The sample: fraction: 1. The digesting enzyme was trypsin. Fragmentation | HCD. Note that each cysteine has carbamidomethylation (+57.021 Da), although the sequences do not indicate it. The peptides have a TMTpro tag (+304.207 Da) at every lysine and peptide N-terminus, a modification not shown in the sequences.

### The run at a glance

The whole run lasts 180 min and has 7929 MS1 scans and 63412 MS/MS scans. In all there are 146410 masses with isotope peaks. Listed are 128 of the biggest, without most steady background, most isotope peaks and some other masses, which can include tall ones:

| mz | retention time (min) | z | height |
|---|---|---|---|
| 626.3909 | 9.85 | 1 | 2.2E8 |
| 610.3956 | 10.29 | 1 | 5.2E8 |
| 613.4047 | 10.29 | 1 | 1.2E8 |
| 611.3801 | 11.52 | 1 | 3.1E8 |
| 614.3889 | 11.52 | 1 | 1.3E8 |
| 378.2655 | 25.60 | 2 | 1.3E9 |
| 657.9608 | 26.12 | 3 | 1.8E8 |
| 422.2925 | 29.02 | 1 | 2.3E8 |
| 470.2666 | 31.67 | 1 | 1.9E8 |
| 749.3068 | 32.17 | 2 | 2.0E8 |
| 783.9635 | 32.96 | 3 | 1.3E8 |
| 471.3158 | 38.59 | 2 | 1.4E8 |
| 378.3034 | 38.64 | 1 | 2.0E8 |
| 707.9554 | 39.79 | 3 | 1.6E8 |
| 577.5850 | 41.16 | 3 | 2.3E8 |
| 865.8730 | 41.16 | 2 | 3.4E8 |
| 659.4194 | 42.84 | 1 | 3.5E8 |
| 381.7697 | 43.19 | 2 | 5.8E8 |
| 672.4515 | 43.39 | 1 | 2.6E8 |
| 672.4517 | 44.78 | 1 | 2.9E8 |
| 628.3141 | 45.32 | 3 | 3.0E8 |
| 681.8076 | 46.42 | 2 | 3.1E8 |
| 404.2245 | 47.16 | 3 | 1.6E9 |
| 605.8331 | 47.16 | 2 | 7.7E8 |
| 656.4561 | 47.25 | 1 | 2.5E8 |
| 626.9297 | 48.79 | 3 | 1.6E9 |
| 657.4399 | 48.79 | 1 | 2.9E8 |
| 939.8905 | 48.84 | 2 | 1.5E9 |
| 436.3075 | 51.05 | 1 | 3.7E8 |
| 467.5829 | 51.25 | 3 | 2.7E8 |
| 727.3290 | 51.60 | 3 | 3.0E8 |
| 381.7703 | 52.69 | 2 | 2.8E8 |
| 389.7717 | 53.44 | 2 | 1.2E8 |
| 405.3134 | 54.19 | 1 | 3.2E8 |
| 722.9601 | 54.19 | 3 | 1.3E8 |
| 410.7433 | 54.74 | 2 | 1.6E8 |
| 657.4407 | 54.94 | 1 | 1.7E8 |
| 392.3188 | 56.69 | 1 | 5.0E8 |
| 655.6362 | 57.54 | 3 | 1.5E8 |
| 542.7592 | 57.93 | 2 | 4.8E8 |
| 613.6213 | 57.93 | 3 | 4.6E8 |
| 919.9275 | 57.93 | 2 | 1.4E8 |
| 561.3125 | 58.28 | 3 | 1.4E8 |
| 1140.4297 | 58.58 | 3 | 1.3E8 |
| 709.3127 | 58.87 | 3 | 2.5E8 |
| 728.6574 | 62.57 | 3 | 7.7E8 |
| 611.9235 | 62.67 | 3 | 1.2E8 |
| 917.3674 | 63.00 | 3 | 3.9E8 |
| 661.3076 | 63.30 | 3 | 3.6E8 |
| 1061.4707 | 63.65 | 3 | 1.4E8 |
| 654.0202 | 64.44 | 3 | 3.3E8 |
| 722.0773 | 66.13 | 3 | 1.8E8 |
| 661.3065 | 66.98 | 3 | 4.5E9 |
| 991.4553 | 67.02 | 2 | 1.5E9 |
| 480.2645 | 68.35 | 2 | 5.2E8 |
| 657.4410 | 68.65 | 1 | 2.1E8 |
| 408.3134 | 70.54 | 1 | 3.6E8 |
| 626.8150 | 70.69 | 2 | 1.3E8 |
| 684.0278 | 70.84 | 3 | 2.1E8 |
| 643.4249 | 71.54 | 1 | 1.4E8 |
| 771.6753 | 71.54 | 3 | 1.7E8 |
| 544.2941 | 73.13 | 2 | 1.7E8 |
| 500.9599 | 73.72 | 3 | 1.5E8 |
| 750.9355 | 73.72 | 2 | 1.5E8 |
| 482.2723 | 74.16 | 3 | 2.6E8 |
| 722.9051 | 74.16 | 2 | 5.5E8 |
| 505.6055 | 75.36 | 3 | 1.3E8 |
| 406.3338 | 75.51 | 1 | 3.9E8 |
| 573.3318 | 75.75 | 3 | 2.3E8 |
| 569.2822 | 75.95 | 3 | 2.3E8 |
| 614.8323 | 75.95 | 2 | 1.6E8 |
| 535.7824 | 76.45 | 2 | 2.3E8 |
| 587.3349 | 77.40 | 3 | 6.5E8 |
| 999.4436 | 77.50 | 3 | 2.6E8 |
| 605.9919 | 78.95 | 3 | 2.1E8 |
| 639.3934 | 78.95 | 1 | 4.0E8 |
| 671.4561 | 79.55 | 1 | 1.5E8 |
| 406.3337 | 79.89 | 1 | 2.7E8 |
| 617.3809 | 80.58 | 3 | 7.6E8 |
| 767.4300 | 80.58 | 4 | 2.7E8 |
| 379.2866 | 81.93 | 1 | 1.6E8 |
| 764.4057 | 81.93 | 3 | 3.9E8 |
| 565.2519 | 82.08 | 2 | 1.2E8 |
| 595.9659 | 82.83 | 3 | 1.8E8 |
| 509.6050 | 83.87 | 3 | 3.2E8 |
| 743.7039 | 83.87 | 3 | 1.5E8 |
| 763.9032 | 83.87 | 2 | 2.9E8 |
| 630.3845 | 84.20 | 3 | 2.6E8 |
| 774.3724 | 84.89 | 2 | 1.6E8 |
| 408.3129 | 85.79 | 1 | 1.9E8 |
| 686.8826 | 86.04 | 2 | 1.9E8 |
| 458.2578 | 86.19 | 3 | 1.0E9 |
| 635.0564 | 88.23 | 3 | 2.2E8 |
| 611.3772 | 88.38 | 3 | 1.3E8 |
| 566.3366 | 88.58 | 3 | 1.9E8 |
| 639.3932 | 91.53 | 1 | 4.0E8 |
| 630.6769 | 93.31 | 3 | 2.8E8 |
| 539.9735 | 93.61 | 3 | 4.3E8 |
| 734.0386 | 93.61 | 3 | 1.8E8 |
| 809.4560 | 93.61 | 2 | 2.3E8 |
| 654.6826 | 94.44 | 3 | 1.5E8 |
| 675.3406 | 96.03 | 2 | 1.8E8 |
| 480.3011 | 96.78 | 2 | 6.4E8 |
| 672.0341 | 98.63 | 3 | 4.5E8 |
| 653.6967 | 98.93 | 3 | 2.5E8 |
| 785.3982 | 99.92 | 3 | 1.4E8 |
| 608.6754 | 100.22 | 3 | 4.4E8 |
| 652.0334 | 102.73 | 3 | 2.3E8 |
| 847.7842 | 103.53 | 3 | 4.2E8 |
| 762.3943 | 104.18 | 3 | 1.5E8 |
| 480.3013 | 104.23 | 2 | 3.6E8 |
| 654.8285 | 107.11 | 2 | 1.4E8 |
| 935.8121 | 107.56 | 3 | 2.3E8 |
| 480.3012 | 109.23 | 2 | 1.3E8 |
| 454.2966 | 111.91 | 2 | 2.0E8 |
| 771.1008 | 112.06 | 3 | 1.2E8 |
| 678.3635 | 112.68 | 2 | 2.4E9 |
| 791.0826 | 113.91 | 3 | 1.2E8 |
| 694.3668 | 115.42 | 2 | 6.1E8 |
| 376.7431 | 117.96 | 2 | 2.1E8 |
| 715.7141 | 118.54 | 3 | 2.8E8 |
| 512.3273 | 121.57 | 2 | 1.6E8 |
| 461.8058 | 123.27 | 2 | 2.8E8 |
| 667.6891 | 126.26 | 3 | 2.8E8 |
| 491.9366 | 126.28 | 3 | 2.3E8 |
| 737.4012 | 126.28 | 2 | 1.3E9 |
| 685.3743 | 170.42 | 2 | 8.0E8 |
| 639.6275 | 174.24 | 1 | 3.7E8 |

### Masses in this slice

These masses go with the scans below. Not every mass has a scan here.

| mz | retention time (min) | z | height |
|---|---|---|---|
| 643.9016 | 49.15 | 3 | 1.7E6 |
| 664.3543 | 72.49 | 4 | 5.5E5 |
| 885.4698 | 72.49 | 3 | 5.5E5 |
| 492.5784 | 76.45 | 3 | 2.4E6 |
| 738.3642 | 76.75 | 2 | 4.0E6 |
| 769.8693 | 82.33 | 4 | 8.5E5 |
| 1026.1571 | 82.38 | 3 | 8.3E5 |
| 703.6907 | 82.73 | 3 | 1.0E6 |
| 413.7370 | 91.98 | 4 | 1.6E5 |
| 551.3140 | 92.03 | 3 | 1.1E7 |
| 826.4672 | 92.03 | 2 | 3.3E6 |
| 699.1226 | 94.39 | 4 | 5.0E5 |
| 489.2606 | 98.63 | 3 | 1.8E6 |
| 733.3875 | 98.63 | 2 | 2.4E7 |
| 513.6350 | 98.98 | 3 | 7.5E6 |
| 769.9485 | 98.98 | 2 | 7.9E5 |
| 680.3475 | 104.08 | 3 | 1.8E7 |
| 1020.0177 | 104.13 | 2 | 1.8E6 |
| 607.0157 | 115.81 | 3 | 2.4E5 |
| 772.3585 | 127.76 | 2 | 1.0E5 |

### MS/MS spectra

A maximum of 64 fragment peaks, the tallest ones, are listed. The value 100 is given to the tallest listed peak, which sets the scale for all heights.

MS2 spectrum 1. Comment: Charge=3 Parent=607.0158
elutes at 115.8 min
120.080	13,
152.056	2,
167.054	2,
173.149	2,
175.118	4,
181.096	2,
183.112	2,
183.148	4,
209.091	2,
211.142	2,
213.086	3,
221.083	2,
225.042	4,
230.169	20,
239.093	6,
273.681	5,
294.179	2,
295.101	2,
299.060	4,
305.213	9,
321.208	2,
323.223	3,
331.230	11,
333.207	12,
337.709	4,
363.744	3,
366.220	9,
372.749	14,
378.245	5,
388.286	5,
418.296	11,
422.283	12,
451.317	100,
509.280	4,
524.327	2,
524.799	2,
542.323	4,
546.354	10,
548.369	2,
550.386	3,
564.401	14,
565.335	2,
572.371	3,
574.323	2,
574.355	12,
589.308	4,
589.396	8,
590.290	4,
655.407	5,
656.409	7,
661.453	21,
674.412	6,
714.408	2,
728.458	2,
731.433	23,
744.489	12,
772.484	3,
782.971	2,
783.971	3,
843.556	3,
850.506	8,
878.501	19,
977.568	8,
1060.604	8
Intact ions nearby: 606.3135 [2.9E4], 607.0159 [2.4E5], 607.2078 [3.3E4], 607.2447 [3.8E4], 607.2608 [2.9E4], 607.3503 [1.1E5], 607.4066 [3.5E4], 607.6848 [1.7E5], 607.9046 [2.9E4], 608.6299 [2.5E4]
Identified fragments:
y1 451.317
y2 564.401
y3 661.453
y3(2+) 331.230
b1 418.296
b2 546.354
b3 674.412
b4 731.433
b5 878.501
b6 977.568
y4-H3PO4 744.489
y4-H3PO4(2+) 372.749
y5-H3PO4 843.556
y5-H3PO4(2+) 422.283
y7-H3PO4(2+) 524.327
b4-NH3 714.408
b7-H3PO4 1060.604
a5 850.506
p-H3PO4(3+) 574.355
int(PL-CO) 183.148
int(PL) 211.142
immonium F 120.080
cleaved tag 305.213
Candidates: {"LQQGFVT(+79.97)PLK": "confident"}

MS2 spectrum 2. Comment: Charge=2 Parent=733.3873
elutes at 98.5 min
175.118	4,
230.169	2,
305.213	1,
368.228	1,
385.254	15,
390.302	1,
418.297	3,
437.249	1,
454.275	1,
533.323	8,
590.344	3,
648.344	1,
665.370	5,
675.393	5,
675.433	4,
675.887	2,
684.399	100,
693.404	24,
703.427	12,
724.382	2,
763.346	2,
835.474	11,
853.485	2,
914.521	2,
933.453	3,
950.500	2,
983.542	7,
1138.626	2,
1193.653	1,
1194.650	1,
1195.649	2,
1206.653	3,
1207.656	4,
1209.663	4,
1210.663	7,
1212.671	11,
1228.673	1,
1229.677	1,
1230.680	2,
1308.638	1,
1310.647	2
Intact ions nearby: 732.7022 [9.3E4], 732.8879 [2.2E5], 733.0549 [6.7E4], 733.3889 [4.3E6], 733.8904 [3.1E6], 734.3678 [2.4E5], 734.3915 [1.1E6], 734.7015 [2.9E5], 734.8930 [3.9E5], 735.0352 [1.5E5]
Identified fragments:
y1 175.118
y3 385.254
y6 763.346
y8 933.453
b1 418.297
b2 533.323
b3 590.344
b4 703.427
b6 914.521
y3-NH3 368.228
y4-H3PO4 454.275
y6-H3PO4 665.370
y8-H3PO4 835.474
y9-H3PO4 950.500
b7-H3PO4 983.542
a1 390.302
a4 675.433
p-H3PO4(2+) 684.399
p-H2O(2+) 724.382
cleaved tag 305.213
Candidates: {"LDGLPNS(+79.97)PIR": "confident"}

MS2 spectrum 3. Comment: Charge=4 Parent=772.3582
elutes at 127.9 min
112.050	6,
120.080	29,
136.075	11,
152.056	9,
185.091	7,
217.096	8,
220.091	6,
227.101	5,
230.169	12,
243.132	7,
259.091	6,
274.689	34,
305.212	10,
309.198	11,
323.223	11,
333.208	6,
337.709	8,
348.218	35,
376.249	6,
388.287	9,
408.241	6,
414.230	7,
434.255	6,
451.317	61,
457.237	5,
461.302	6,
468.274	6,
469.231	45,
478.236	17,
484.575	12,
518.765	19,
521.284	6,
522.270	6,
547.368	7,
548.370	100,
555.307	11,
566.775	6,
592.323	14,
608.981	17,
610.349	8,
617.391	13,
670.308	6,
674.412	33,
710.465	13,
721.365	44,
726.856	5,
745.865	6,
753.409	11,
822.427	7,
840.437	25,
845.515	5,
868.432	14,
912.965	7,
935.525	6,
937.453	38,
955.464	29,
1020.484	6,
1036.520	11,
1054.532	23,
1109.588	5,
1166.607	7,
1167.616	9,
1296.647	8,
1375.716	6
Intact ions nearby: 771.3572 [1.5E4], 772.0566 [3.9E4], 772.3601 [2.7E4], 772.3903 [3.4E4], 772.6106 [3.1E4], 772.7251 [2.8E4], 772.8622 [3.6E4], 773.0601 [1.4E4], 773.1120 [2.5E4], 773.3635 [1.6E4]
Identified fragments:
y1 451.317
y2 548.370
y2(2+) 274.689
b1 434.255
b2 521.284
b3 592.323
b4 721.365
b5 868.432
b6 955.464
b7 1054.532
b8 1167.616
b9 1296.647
y3-H3PO4 617.391
y3-H3PO4(2+) 309.198
y4-H3PO4 674.412
y4-H3PO4(2+) 337.709
y6-H3PO4 935.525
y8-H3PO4 1109.588
y9-H3PO4 1166.607
b6-H2O 937.453
b7-H2O 1036.520
a5 840.437
int(LE) 243.132
immonium F 120.080
immonium Y 136.075
cleaved tag 305.212
Candidates: {"ESAEFSVLEYSEM(+15.99)GSSFNGS(+79.97)PK": "confident"}

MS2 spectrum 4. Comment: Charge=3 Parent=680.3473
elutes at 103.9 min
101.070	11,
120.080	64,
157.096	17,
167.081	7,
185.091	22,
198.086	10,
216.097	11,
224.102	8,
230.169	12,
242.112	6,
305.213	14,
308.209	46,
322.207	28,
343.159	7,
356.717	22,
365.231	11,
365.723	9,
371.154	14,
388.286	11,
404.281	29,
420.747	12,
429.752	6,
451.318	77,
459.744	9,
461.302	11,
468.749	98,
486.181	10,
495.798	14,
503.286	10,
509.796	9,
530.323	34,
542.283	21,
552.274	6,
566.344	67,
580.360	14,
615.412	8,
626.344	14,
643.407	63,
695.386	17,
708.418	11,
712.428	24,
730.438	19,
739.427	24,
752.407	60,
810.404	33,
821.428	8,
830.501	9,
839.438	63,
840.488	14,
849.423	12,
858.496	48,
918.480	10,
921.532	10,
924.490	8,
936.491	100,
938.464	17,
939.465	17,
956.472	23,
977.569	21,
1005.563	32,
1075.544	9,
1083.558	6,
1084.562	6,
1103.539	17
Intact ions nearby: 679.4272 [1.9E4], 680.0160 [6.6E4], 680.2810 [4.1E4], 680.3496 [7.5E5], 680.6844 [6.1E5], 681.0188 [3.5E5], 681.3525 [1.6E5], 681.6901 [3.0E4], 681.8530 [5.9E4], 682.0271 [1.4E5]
Identified fragments:
y1 451.318
y2 566.344
y3 695.386
y4 752.407
y5 839.438
y6 936.491
y6(2+) 468.749
y7 1083.558
y7(2+) 542.283
b1 404.281
b2 461.302
b6 956.472
b7 1103.539
y5-H2O 821.428
y6-H2O 918.480
y6-H2O(2+) 459.744
b3-H3PO4 530.323
b4-H3PO4 643.407
b5-H3PO4 730.438
b5-H2O 810.404
b6-H3PO4 858.496
b6-H2O 938.464
b7-H3PO4 1005.563
a7 1075.544
int(PS-CO) 157.096
int(PS-H2O) 167.081
int(PS) 185.091
int(SQ-H2O) 198.086
int(SQ) 216.097
int(PSG-H2O) 224.102
int(PSG) 242.112
int(PSGE) 371.154
int(PSGED) 486.181
immonium Q 101.070
immonium F 120.080
cleaved tag 305.213
b6-H2O 13C 939.465
y7 13C 1084.562
Candidates: {"VGS(+79.97)LSQFPSGEDK": "confident"}

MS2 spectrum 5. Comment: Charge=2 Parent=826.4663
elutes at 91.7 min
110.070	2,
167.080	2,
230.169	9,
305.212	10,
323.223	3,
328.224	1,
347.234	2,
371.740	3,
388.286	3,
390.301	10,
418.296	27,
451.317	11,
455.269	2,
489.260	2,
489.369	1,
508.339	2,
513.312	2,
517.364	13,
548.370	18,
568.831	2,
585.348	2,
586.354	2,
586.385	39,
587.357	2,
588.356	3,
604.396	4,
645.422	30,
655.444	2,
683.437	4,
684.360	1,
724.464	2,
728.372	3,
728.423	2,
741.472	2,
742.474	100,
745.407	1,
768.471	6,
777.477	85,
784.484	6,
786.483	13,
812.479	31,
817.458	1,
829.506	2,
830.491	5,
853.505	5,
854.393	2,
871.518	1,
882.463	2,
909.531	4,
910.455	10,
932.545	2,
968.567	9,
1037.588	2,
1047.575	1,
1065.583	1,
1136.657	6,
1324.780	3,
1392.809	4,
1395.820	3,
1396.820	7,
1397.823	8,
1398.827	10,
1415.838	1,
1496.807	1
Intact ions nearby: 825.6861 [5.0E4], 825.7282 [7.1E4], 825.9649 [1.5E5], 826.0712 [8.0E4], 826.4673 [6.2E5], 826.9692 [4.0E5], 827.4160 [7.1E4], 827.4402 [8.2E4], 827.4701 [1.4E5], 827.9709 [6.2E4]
Identified fragments:
y1 451.317
y2 548.370
y3 645.422
y4 742.474
y4(2+) 371.740
y5 871.518
y6 968.567
b1 418.296
b2 517.364
b3 684.360
b5 910.455
y4-H2O 724.464
y5-H2O 853.505
y7-H3PO4 1037.588
y8-H3PO4 1136.657
y8-H3PO4(2+) 568.831
b3-H3PO4 586.385
b4-H3PO4 683.437
b5-H3PO4 812.479
b6-H3PO4 909.531
a1 390.301
a2 489.369
a5 882.463
p-H3PO4(2+) 777.477
p-H2O(2+) 817.458
cleaved tag 305.212
Candidates: {"LVS(+79.97)PEPPPK": "confident"}

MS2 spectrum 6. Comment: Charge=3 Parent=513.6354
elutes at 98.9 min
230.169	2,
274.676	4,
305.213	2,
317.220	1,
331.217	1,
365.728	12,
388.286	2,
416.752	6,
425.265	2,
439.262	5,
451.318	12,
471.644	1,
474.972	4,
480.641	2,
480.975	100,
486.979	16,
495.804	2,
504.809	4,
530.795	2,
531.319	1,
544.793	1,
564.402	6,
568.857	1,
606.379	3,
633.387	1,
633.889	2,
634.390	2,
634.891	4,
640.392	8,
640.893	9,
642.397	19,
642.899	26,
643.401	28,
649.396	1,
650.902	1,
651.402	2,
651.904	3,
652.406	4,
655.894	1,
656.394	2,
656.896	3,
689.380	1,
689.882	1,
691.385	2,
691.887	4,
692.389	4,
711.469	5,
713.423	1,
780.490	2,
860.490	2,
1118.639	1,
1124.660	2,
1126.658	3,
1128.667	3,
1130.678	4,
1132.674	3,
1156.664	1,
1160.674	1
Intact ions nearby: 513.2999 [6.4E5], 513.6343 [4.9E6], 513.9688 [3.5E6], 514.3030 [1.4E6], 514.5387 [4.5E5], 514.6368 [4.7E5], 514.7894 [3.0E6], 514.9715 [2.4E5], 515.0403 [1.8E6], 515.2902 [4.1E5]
Identified fragments:
y1 451.318
y2 564.402
y3 711.469
b2(2+) 274.676
b3(2+) 331.217
b6(2+) 544.793
y4-H3PO4 780.490
b2-NH3 531.319
b4-H3PO4(2+) 365.728
b5-H3PO4(2+) 439.262
b6-H3PO4(2+) 495.804
p-H3PO4(3+) 480.975
cleaved tag 305.213
Candidates: {"SRLS(+79.97)FLK": "confident"}

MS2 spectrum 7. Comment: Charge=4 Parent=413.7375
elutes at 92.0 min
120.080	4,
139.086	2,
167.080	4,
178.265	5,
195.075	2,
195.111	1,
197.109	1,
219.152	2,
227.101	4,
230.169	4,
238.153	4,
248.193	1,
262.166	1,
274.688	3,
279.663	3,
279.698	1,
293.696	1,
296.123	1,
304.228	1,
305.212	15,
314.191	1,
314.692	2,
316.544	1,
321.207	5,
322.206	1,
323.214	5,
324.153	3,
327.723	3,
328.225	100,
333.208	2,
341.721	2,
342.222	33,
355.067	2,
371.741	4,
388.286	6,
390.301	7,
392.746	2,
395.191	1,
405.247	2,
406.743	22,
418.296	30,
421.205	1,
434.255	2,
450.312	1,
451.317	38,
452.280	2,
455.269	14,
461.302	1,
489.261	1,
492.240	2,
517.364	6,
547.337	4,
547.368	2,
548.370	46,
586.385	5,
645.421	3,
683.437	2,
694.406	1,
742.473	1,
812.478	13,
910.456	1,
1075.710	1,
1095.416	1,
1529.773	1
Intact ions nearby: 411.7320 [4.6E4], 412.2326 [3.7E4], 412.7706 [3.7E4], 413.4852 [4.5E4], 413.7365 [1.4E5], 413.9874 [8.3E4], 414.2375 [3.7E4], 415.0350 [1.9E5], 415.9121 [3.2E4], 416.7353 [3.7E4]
The same neutral mass as scan 5, in a different charge state and at about the same time. The peaks in common include that scan's b1, b2, b5, y1, y2, y3, y4 and y4(2+).
Identified fragments:
y1 451.317
y2 548.370
y2(2+) 274.688
y3 645.421
y3(2+) 323.214
y4 742.473
y4(2+) 371.741
b1 418.296
b2 517.364
b5 910.456
b3-H3PO4 586.385
b4-H3PO4 683.437
b5-H3PO4 812.478
a1 390.301
int(PEP) 324.153
int(PEPP) 421.205
cleaved tag 305.212
Candidates: {"LVS(+79.97)PEPPPK": "confident"}

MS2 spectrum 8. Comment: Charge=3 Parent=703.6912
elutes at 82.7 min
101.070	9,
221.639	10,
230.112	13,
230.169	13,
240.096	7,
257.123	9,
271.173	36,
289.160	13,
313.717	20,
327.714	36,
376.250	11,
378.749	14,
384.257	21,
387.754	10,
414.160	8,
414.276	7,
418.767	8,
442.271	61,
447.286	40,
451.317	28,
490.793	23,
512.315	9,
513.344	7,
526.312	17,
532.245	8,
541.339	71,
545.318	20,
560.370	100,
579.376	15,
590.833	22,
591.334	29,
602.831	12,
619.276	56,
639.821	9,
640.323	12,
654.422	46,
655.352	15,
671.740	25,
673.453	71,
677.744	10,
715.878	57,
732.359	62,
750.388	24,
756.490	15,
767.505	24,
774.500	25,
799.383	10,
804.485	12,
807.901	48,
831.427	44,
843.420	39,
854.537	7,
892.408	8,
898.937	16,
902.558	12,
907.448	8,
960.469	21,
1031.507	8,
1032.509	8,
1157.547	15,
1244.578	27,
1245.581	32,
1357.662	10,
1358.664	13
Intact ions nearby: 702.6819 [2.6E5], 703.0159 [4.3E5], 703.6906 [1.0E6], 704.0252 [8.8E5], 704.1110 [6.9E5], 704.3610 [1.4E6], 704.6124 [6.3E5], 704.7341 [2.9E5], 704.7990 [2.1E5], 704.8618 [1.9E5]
Identified fragments:
y3 289.160
y5 532.245
y6 619.276
y7 732.359
y8 831.427
y9 960.469
y10 1031.507
b1 442.271
b1(2+) 221.639
b2 541.339
b2(2+) 271.173
b3 654.422
b3(2+) 327.714
b4 767.505
b4(2+) 384.257
b5 854.537
b9(2+) 639.821
y12-H3PO4 1157.547
y13-H3PO4 1244.578
y14-H3PO4 1357.662
b5-H2O(2+) 418.767
b7-H3PO4(2+) 490.793
b8-H3PO4(2+) 526.312
b9-H3PO4(2+) 590.833
a1 414.276
a2 513.344
b9-H3PO4(2+) 13C 591.334
b9(2+) 13C 640.323
y10 13C 1032.509
y13-H3PO4 13C 1245.581
y14-H3PO4 13C 1358.664
Candidates: {"HVILSGS(+79.97)AEVISNEGGR": "leaning", "HVILS(+79.97)GSAEVISNEGGR": "doubtful"}
The doubt is over which residue is modified.

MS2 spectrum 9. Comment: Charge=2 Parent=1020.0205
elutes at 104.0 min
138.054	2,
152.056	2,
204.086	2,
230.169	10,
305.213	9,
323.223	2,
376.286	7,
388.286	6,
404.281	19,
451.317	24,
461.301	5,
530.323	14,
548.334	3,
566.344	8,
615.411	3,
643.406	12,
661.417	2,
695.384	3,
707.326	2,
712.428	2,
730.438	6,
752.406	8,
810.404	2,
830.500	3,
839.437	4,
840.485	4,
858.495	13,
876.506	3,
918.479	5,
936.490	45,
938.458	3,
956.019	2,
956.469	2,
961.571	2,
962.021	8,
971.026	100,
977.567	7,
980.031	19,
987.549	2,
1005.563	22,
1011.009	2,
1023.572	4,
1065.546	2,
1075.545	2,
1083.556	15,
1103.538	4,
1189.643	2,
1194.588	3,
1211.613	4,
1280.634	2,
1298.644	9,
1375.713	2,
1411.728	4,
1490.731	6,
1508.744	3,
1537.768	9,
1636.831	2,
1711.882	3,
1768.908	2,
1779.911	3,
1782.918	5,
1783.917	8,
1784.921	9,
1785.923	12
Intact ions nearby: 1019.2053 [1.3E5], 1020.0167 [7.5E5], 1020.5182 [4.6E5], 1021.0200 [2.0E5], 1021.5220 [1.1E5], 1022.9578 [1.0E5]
Same neutral mass as scan 4, in a different charge state and at about the same time. Recurring here: scan 4's b7, y1, y2, y3, y4, y5, y6 and y7.
Identified fragments:
y1 451.317
y2 566.344
y3 695.384
y4 752.406
y5 839.437
y6 936.490
y7 1083.556
y8 1211.613
y9 1298.644
y10 1411.728
b1 404.281
b2 461.301
b6 956.469
b7 1103.538
y2-H2O 548.334
y6-H2O 918.479
y7-H2O 1065.546
y8-NH3 1194.588
y9-H2O 1280.634
y12-H3PO4 1537.768
b3-H3PO4 530.323
b4-H3PO4 643.406
b5-H3PO4 730.438
b5-H2O 810.404
b6-H3PO4 858.495
b6-H2O 938.458
b7-H3PO4 1005.563
b9-H3PO4 1189.643
b11-H3PO4 1375.713
b12-H3PO4 1490.731
a1 376.286
a7 1075.545
p-H3PO4(2+) 971.026
p-H2O(2+) 1011.009
cleaved tag 305.213
Candidates: {"VGS(+79.97)LSQFPSGEDK": "confident"}

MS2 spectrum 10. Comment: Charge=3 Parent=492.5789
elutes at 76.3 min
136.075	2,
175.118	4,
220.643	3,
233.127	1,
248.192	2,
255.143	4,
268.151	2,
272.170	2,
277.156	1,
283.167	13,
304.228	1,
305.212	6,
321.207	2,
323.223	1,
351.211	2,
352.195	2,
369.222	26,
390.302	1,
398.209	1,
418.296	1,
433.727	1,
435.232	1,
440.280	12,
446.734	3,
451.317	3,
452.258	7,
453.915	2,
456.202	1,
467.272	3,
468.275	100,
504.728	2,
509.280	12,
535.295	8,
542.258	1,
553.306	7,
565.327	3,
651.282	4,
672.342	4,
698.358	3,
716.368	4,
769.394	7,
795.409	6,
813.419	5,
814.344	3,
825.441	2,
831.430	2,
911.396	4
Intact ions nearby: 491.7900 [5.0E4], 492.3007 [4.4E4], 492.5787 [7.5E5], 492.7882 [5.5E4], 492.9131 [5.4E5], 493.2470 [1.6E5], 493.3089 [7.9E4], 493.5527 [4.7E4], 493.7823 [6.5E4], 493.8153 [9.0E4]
Identified fragments:
y1 175.118
y2 272.170
y3 369.222
y5 651.282
y6 814.344
y7 911.396
y7(2+) 456.202
y8(2+) 504.728
b1 468.275
b2 565.327
b4 825.441
y2-NH3 255.143
y3-H2O 351.211
y3-NH3 352.195
y4-H3PO4 452.258
y5-H3PO4 553.306
y5-H3PO4(2+) 277.156
y6-H3PO4 716.368
y7-H3PO4 813.419
a1 440.280
immonium Y 136.075
cleaved tag 305.212
Candidates: {"YPPYTT(+79.97)PPR": "fairly confident"}

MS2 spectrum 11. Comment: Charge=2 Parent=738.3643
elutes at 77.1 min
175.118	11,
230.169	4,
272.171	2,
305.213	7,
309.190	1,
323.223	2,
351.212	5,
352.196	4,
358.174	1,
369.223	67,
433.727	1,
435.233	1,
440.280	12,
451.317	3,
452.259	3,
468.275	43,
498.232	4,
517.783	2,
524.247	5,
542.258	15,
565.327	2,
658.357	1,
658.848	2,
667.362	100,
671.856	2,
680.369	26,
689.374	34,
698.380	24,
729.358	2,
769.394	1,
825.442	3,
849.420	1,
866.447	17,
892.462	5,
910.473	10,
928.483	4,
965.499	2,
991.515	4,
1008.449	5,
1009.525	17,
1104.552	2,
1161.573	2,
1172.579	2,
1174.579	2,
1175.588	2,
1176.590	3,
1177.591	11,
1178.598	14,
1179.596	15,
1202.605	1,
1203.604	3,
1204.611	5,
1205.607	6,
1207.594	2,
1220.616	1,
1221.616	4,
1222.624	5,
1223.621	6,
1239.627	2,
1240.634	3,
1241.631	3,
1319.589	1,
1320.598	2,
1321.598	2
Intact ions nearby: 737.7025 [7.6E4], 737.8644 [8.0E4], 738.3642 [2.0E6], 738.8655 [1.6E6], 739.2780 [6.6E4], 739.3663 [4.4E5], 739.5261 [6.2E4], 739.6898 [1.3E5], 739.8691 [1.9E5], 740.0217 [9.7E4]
Same neutral mass as scan 10, in a different charge state. Shared peaks include that scan's b1, b2, b4, y1, y2 and y3.
Identified fragments:
y1 175.118
y2 272.171
y3 369.223
y8 1008.449
b1 468.275
b2 565.327
b4 825.442
y3-H2O 351.212
y3-NH3 352.196
y4-H3PO4 452.259
y8-H3PO4 910.473
b6-H3PO4 1009.525
a1 440.280
p-H3PO4(2+) 689.374
p-H2O(2+) 729.358
int(PPY) 358.174
cleaved tag 305.213
Candidates: {"YPPYTT(+79.97)PPR": "fairly confident"}

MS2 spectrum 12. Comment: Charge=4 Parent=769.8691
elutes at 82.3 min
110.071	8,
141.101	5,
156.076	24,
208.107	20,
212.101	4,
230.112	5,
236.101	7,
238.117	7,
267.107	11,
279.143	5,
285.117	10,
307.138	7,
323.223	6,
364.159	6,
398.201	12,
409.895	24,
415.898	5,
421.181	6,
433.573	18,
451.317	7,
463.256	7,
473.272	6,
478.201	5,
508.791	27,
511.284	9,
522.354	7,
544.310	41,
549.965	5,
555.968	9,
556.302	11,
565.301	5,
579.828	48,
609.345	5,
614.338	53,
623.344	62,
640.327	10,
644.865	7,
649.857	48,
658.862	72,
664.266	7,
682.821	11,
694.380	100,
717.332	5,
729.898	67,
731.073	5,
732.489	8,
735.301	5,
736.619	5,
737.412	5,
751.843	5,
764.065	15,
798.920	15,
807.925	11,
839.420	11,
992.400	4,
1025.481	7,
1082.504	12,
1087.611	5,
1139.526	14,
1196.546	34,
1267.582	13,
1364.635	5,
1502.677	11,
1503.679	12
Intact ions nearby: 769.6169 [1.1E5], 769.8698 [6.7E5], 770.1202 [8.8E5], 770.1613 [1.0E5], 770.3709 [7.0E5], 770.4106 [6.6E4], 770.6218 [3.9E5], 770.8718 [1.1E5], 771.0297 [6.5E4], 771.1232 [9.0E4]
Identified fragments:
y1 156.076
y2 285.117
y3 398.201
y4 511.284
y5 640.327
y7 839.420
y9 1025.481
y10 1082.504
y11 1139.526
y12 1196.546
y13 1267.582
y14 1364.635
y14(2+) 682.821
b7(2+) 473.272
b8(2+) 508.791
b9 1087.611
b9(2+) 544.310
b10(2+) 579.828
b11(2+) 623.344
b12(2+) 658.862
b13(2+) 694.380
b14(2+) 729.898
y2-H2O 267.107
y15-H3PO4(2+) 717.332
b11-H2O(2+) 614.338
b12-H2O(2+) 649.857
b16-H3PO4(2+) 807.925
int(AAS-H2O) 212.101
int(AAS) 230.112
immonium H 110.071
Candidates: {"RPAASSAAAASAAASS(+79.97)PAGGGGEAQELLEH": "fairly confident"}

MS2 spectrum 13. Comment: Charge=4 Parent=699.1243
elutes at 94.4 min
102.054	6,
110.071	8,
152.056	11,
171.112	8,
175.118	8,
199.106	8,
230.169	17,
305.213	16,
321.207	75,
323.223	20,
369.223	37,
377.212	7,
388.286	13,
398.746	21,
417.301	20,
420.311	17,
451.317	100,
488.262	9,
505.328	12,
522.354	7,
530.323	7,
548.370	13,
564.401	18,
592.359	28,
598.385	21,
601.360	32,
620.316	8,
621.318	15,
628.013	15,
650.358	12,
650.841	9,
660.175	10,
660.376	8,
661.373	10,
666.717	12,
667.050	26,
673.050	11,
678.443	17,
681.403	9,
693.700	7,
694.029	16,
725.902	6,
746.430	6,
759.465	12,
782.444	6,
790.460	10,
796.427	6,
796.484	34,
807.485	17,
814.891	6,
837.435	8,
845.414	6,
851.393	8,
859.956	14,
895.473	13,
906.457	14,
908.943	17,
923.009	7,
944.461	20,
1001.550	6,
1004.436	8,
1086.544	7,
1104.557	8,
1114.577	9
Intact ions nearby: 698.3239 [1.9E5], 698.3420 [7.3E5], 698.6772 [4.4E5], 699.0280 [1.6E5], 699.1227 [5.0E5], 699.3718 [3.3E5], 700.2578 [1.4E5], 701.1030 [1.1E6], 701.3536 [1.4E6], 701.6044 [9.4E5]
Identified fragments:
y1 451.317
y2 564.401
y3 678.443
y4 807.485
y14(3+) 621.318
b2 505.328
b3 592.359
b5 746.430
b15(2+) 908.943
b16(2+) 944.461
y4-NH3 790.460
b8-H3PO4 1001.550
b15-H3PO4(2+) 859.956
b16-H3PO4(2+) 895.473
immonium E 102.054
immonium H 110.071
cleaved tag 305.213
Candidates: {"TVSPGSVS(+79.97)PIHGQGQAVENLK": "leaning", "TVSPGS(+79.97)VSPIHGQGQAVENLK": "doubtful"}
The doubt is over which residue is modified.

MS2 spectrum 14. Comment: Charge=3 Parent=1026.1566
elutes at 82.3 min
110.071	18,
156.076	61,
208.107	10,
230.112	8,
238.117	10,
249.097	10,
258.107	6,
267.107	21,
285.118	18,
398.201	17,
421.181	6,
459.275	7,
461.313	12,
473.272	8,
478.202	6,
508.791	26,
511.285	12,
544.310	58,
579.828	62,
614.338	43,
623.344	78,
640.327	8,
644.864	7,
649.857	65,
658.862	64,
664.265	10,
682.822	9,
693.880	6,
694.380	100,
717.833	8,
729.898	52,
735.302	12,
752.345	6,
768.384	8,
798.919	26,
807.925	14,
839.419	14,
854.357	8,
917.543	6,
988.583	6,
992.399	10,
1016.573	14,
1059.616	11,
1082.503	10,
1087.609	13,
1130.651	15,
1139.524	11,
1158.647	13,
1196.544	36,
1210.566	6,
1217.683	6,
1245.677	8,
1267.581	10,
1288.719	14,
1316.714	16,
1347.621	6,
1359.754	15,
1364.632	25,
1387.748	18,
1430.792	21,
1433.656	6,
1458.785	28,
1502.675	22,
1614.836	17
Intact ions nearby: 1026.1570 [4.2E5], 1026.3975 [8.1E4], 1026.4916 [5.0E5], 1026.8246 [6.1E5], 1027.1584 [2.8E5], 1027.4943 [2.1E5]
Same neutral mass as scan 12, in a different charge state and at about the same time. Shared peaks include scan 12's y5, y7, y10, y11, y12, y13, y14 and y14(2+).
Identified fragments:
y1 156.076
y2 285.118
y3 398.201
y4 511.285
y5 640.327
y6 768.384
y7 839.419
y10 1082.503
y11 1139.524
y12 1196.544
y13 1267.581
y14 1364.632
y14(2+) 682.822
b1 461.313
b7(2+) 473.272
b8 1016.573
b8(2+) 508.791
b9 1087.609
b9(2+) 544.310
b10 1158.647
b10(2+) 579.828
b11 1245.677
b11(2+) 623.344
b12 1316.714
b12(2+) 658.862
b13 1387.748
b13(2+) 694.380
b14 1458.785
b14(2+) 729.898
y2-H2O 267.107
y14-NH3 1347.621
y15-H3PO4 1433.656
b11-H2O(2+) 614.338
b12-H2O(2+) 649.857
b16-H3PO4 1614.836
b16-H3PO4(2+) 807.925
a8 988.583
a9 1059.616
a10 1130.651
a11 1217.683
a12 1288.719
a13 1359.754
a14 1430.792
int(AAS) 230.112
int(QE) 258.107
immonium H 110.071
Candidates: {"RPAASSAAAASAAASS(+79.97)PAGGGGEAQELLEH": "fairly confident"}

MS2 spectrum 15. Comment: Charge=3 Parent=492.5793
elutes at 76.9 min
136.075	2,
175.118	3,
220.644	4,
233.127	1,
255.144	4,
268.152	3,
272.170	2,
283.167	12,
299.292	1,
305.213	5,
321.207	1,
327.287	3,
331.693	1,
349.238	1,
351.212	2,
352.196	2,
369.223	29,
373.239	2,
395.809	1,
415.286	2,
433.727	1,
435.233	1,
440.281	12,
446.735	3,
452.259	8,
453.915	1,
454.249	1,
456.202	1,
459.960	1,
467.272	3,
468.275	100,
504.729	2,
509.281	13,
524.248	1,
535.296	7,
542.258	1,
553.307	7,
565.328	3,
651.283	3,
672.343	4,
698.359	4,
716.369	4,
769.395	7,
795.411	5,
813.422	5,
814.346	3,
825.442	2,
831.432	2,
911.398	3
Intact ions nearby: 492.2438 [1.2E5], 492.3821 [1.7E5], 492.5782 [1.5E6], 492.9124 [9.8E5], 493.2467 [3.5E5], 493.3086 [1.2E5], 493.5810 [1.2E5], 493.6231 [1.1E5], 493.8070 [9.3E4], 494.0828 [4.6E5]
The same precursor as scan 10. The peaks in common include that scan's y1, y2, y3, y5, y6, y7, y7(2+) and y8(2+).
Identified fragments:
y1 175.118
y2 272.170
y3 369.223
y5 651.283
y6 814.346
y7 911.398
y7(2+) 456.202
y8(2+) 504.729
b1 468.275
b2 565.328
b4 825.442
y2-NH3 255.144
y3-H2O 351.212
y3-NH3 352.196
y4-H3PO4 452.259
y5-H3PO4 553.307
y6-H3PO4 716.369
y7-H3PO4 813.422
a1 440.281
immonium Y 136.075
cleaved tag 305.213
Candidates: {"YPPYTT(+79.97)PPR": "fairly confident"}

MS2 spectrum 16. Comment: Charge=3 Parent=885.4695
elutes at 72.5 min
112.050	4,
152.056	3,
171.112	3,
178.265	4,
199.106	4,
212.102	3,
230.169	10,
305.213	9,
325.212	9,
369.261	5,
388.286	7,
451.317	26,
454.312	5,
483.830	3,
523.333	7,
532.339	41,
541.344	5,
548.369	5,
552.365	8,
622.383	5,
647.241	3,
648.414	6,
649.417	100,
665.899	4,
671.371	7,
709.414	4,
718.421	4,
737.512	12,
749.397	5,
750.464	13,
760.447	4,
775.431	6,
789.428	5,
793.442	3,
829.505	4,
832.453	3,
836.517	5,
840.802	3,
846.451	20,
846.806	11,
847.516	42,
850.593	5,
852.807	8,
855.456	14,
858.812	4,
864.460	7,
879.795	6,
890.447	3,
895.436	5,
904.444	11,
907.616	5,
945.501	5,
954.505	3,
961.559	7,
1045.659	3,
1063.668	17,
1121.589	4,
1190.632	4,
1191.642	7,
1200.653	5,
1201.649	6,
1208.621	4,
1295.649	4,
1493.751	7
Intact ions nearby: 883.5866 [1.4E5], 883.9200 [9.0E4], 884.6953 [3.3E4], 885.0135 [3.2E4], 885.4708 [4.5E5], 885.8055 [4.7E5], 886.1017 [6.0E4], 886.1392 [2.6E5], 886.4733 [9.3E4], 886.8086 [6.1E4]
Identified fragments:
y1 451.317
y2 552.365
y3 649.417
y3(2+) 325.212
y4 750.464
y5 847.516
y6 961.559
y7 1121.589
y8 1208.621
y9 1295.649
y11 1493.751
b1 737.512
b1(2+) 369.261
b2 850.593
b3 907.616
b3(2+) 454.312
b11(2+) 904.444
y5-H2O 829.505
b5-H3PO4 1063.668
b5-H3PO4(2+) 532.339
b7-H2O(2+) 671.371
b9-H3PO4(2+) 718.421
b11-H3PO4(2+) 855.456
b11-H2O(2+) 895.436
b13-H3PO4(2+) 954.505
p-H3PO4(3+) 852.807
p-NH3(3+) 879.795
int(LG) 171.112
int(PT) 199.106
int(NP) 212.102
int(PTSSCN) 647.241
cleaved tag 305.213
Candidates: {"KLGSS(+79.97)PTSSCNPTPTK": "fairly confident", "KLGS(+79.97)SPTSSCNPTPTK": "doubtful"}
The doubt is over which residue is modified.

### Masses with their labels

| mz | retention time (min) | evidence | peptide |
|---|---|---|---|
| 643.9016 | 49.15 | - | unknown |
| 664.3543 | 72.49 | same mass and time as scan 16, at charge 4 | KLGSS(+79.97)PTSSCNPTPTK (site uncertain) |
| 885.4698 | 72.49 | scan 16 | KLGSS(+79.97)PTSSCNPTPTK (site uncertain) |
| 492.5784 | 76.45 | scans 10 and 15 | YPPYTT(+79.97)PPR |
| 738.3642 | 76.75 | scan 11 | YPPYTT(+79.97)PPR |
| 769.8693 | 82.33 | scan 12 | RPAASSAAAASAAASS(+79.97)PAGGGGEAQELLEH |
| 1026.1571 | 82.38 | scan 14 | RPAASSAAAASAAASS(+79.97)PAGGGGEAQELLEH |
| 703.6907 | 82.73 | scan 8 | HVILSGS(+79.97)AEVISNEGGR (site uncertain) |
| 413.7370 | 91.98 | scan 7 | LVS(+79.97)PEPPPK |
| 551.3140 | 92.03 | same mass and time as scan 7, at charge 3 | LVS(+79.97)PEPPPK |
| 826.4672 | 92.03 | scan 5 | LVS(+79.97)PEPPPK |
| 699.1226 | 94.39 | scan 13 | TVSPGSVS(+79.97)PIHGQGQAVENLK (site uncertain) |
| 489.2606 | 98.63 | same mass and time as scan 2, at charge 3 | LDGLPNS(+79.97)PIR |
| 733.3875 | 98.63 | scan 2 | LDGLPNS(+79.97)PIR |
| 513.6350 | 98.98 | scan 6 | SRLS(+79.97)FLK |
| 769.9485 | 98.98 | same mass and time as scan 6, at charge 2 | SRLS(+79.97)FLK |
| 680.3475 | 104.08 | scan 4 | VGS(+79.97)LSQFPSGEDK |
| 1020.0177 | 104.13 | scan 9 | VGS(+79.97)LSQFPSGEDK |
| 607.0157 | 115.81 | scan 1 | LQQGFVT(+79.97)PLK |
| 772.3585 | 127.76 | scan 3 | ESAEFSVLEYSEM(+15.99)GSSFNGS(+79.97)PK |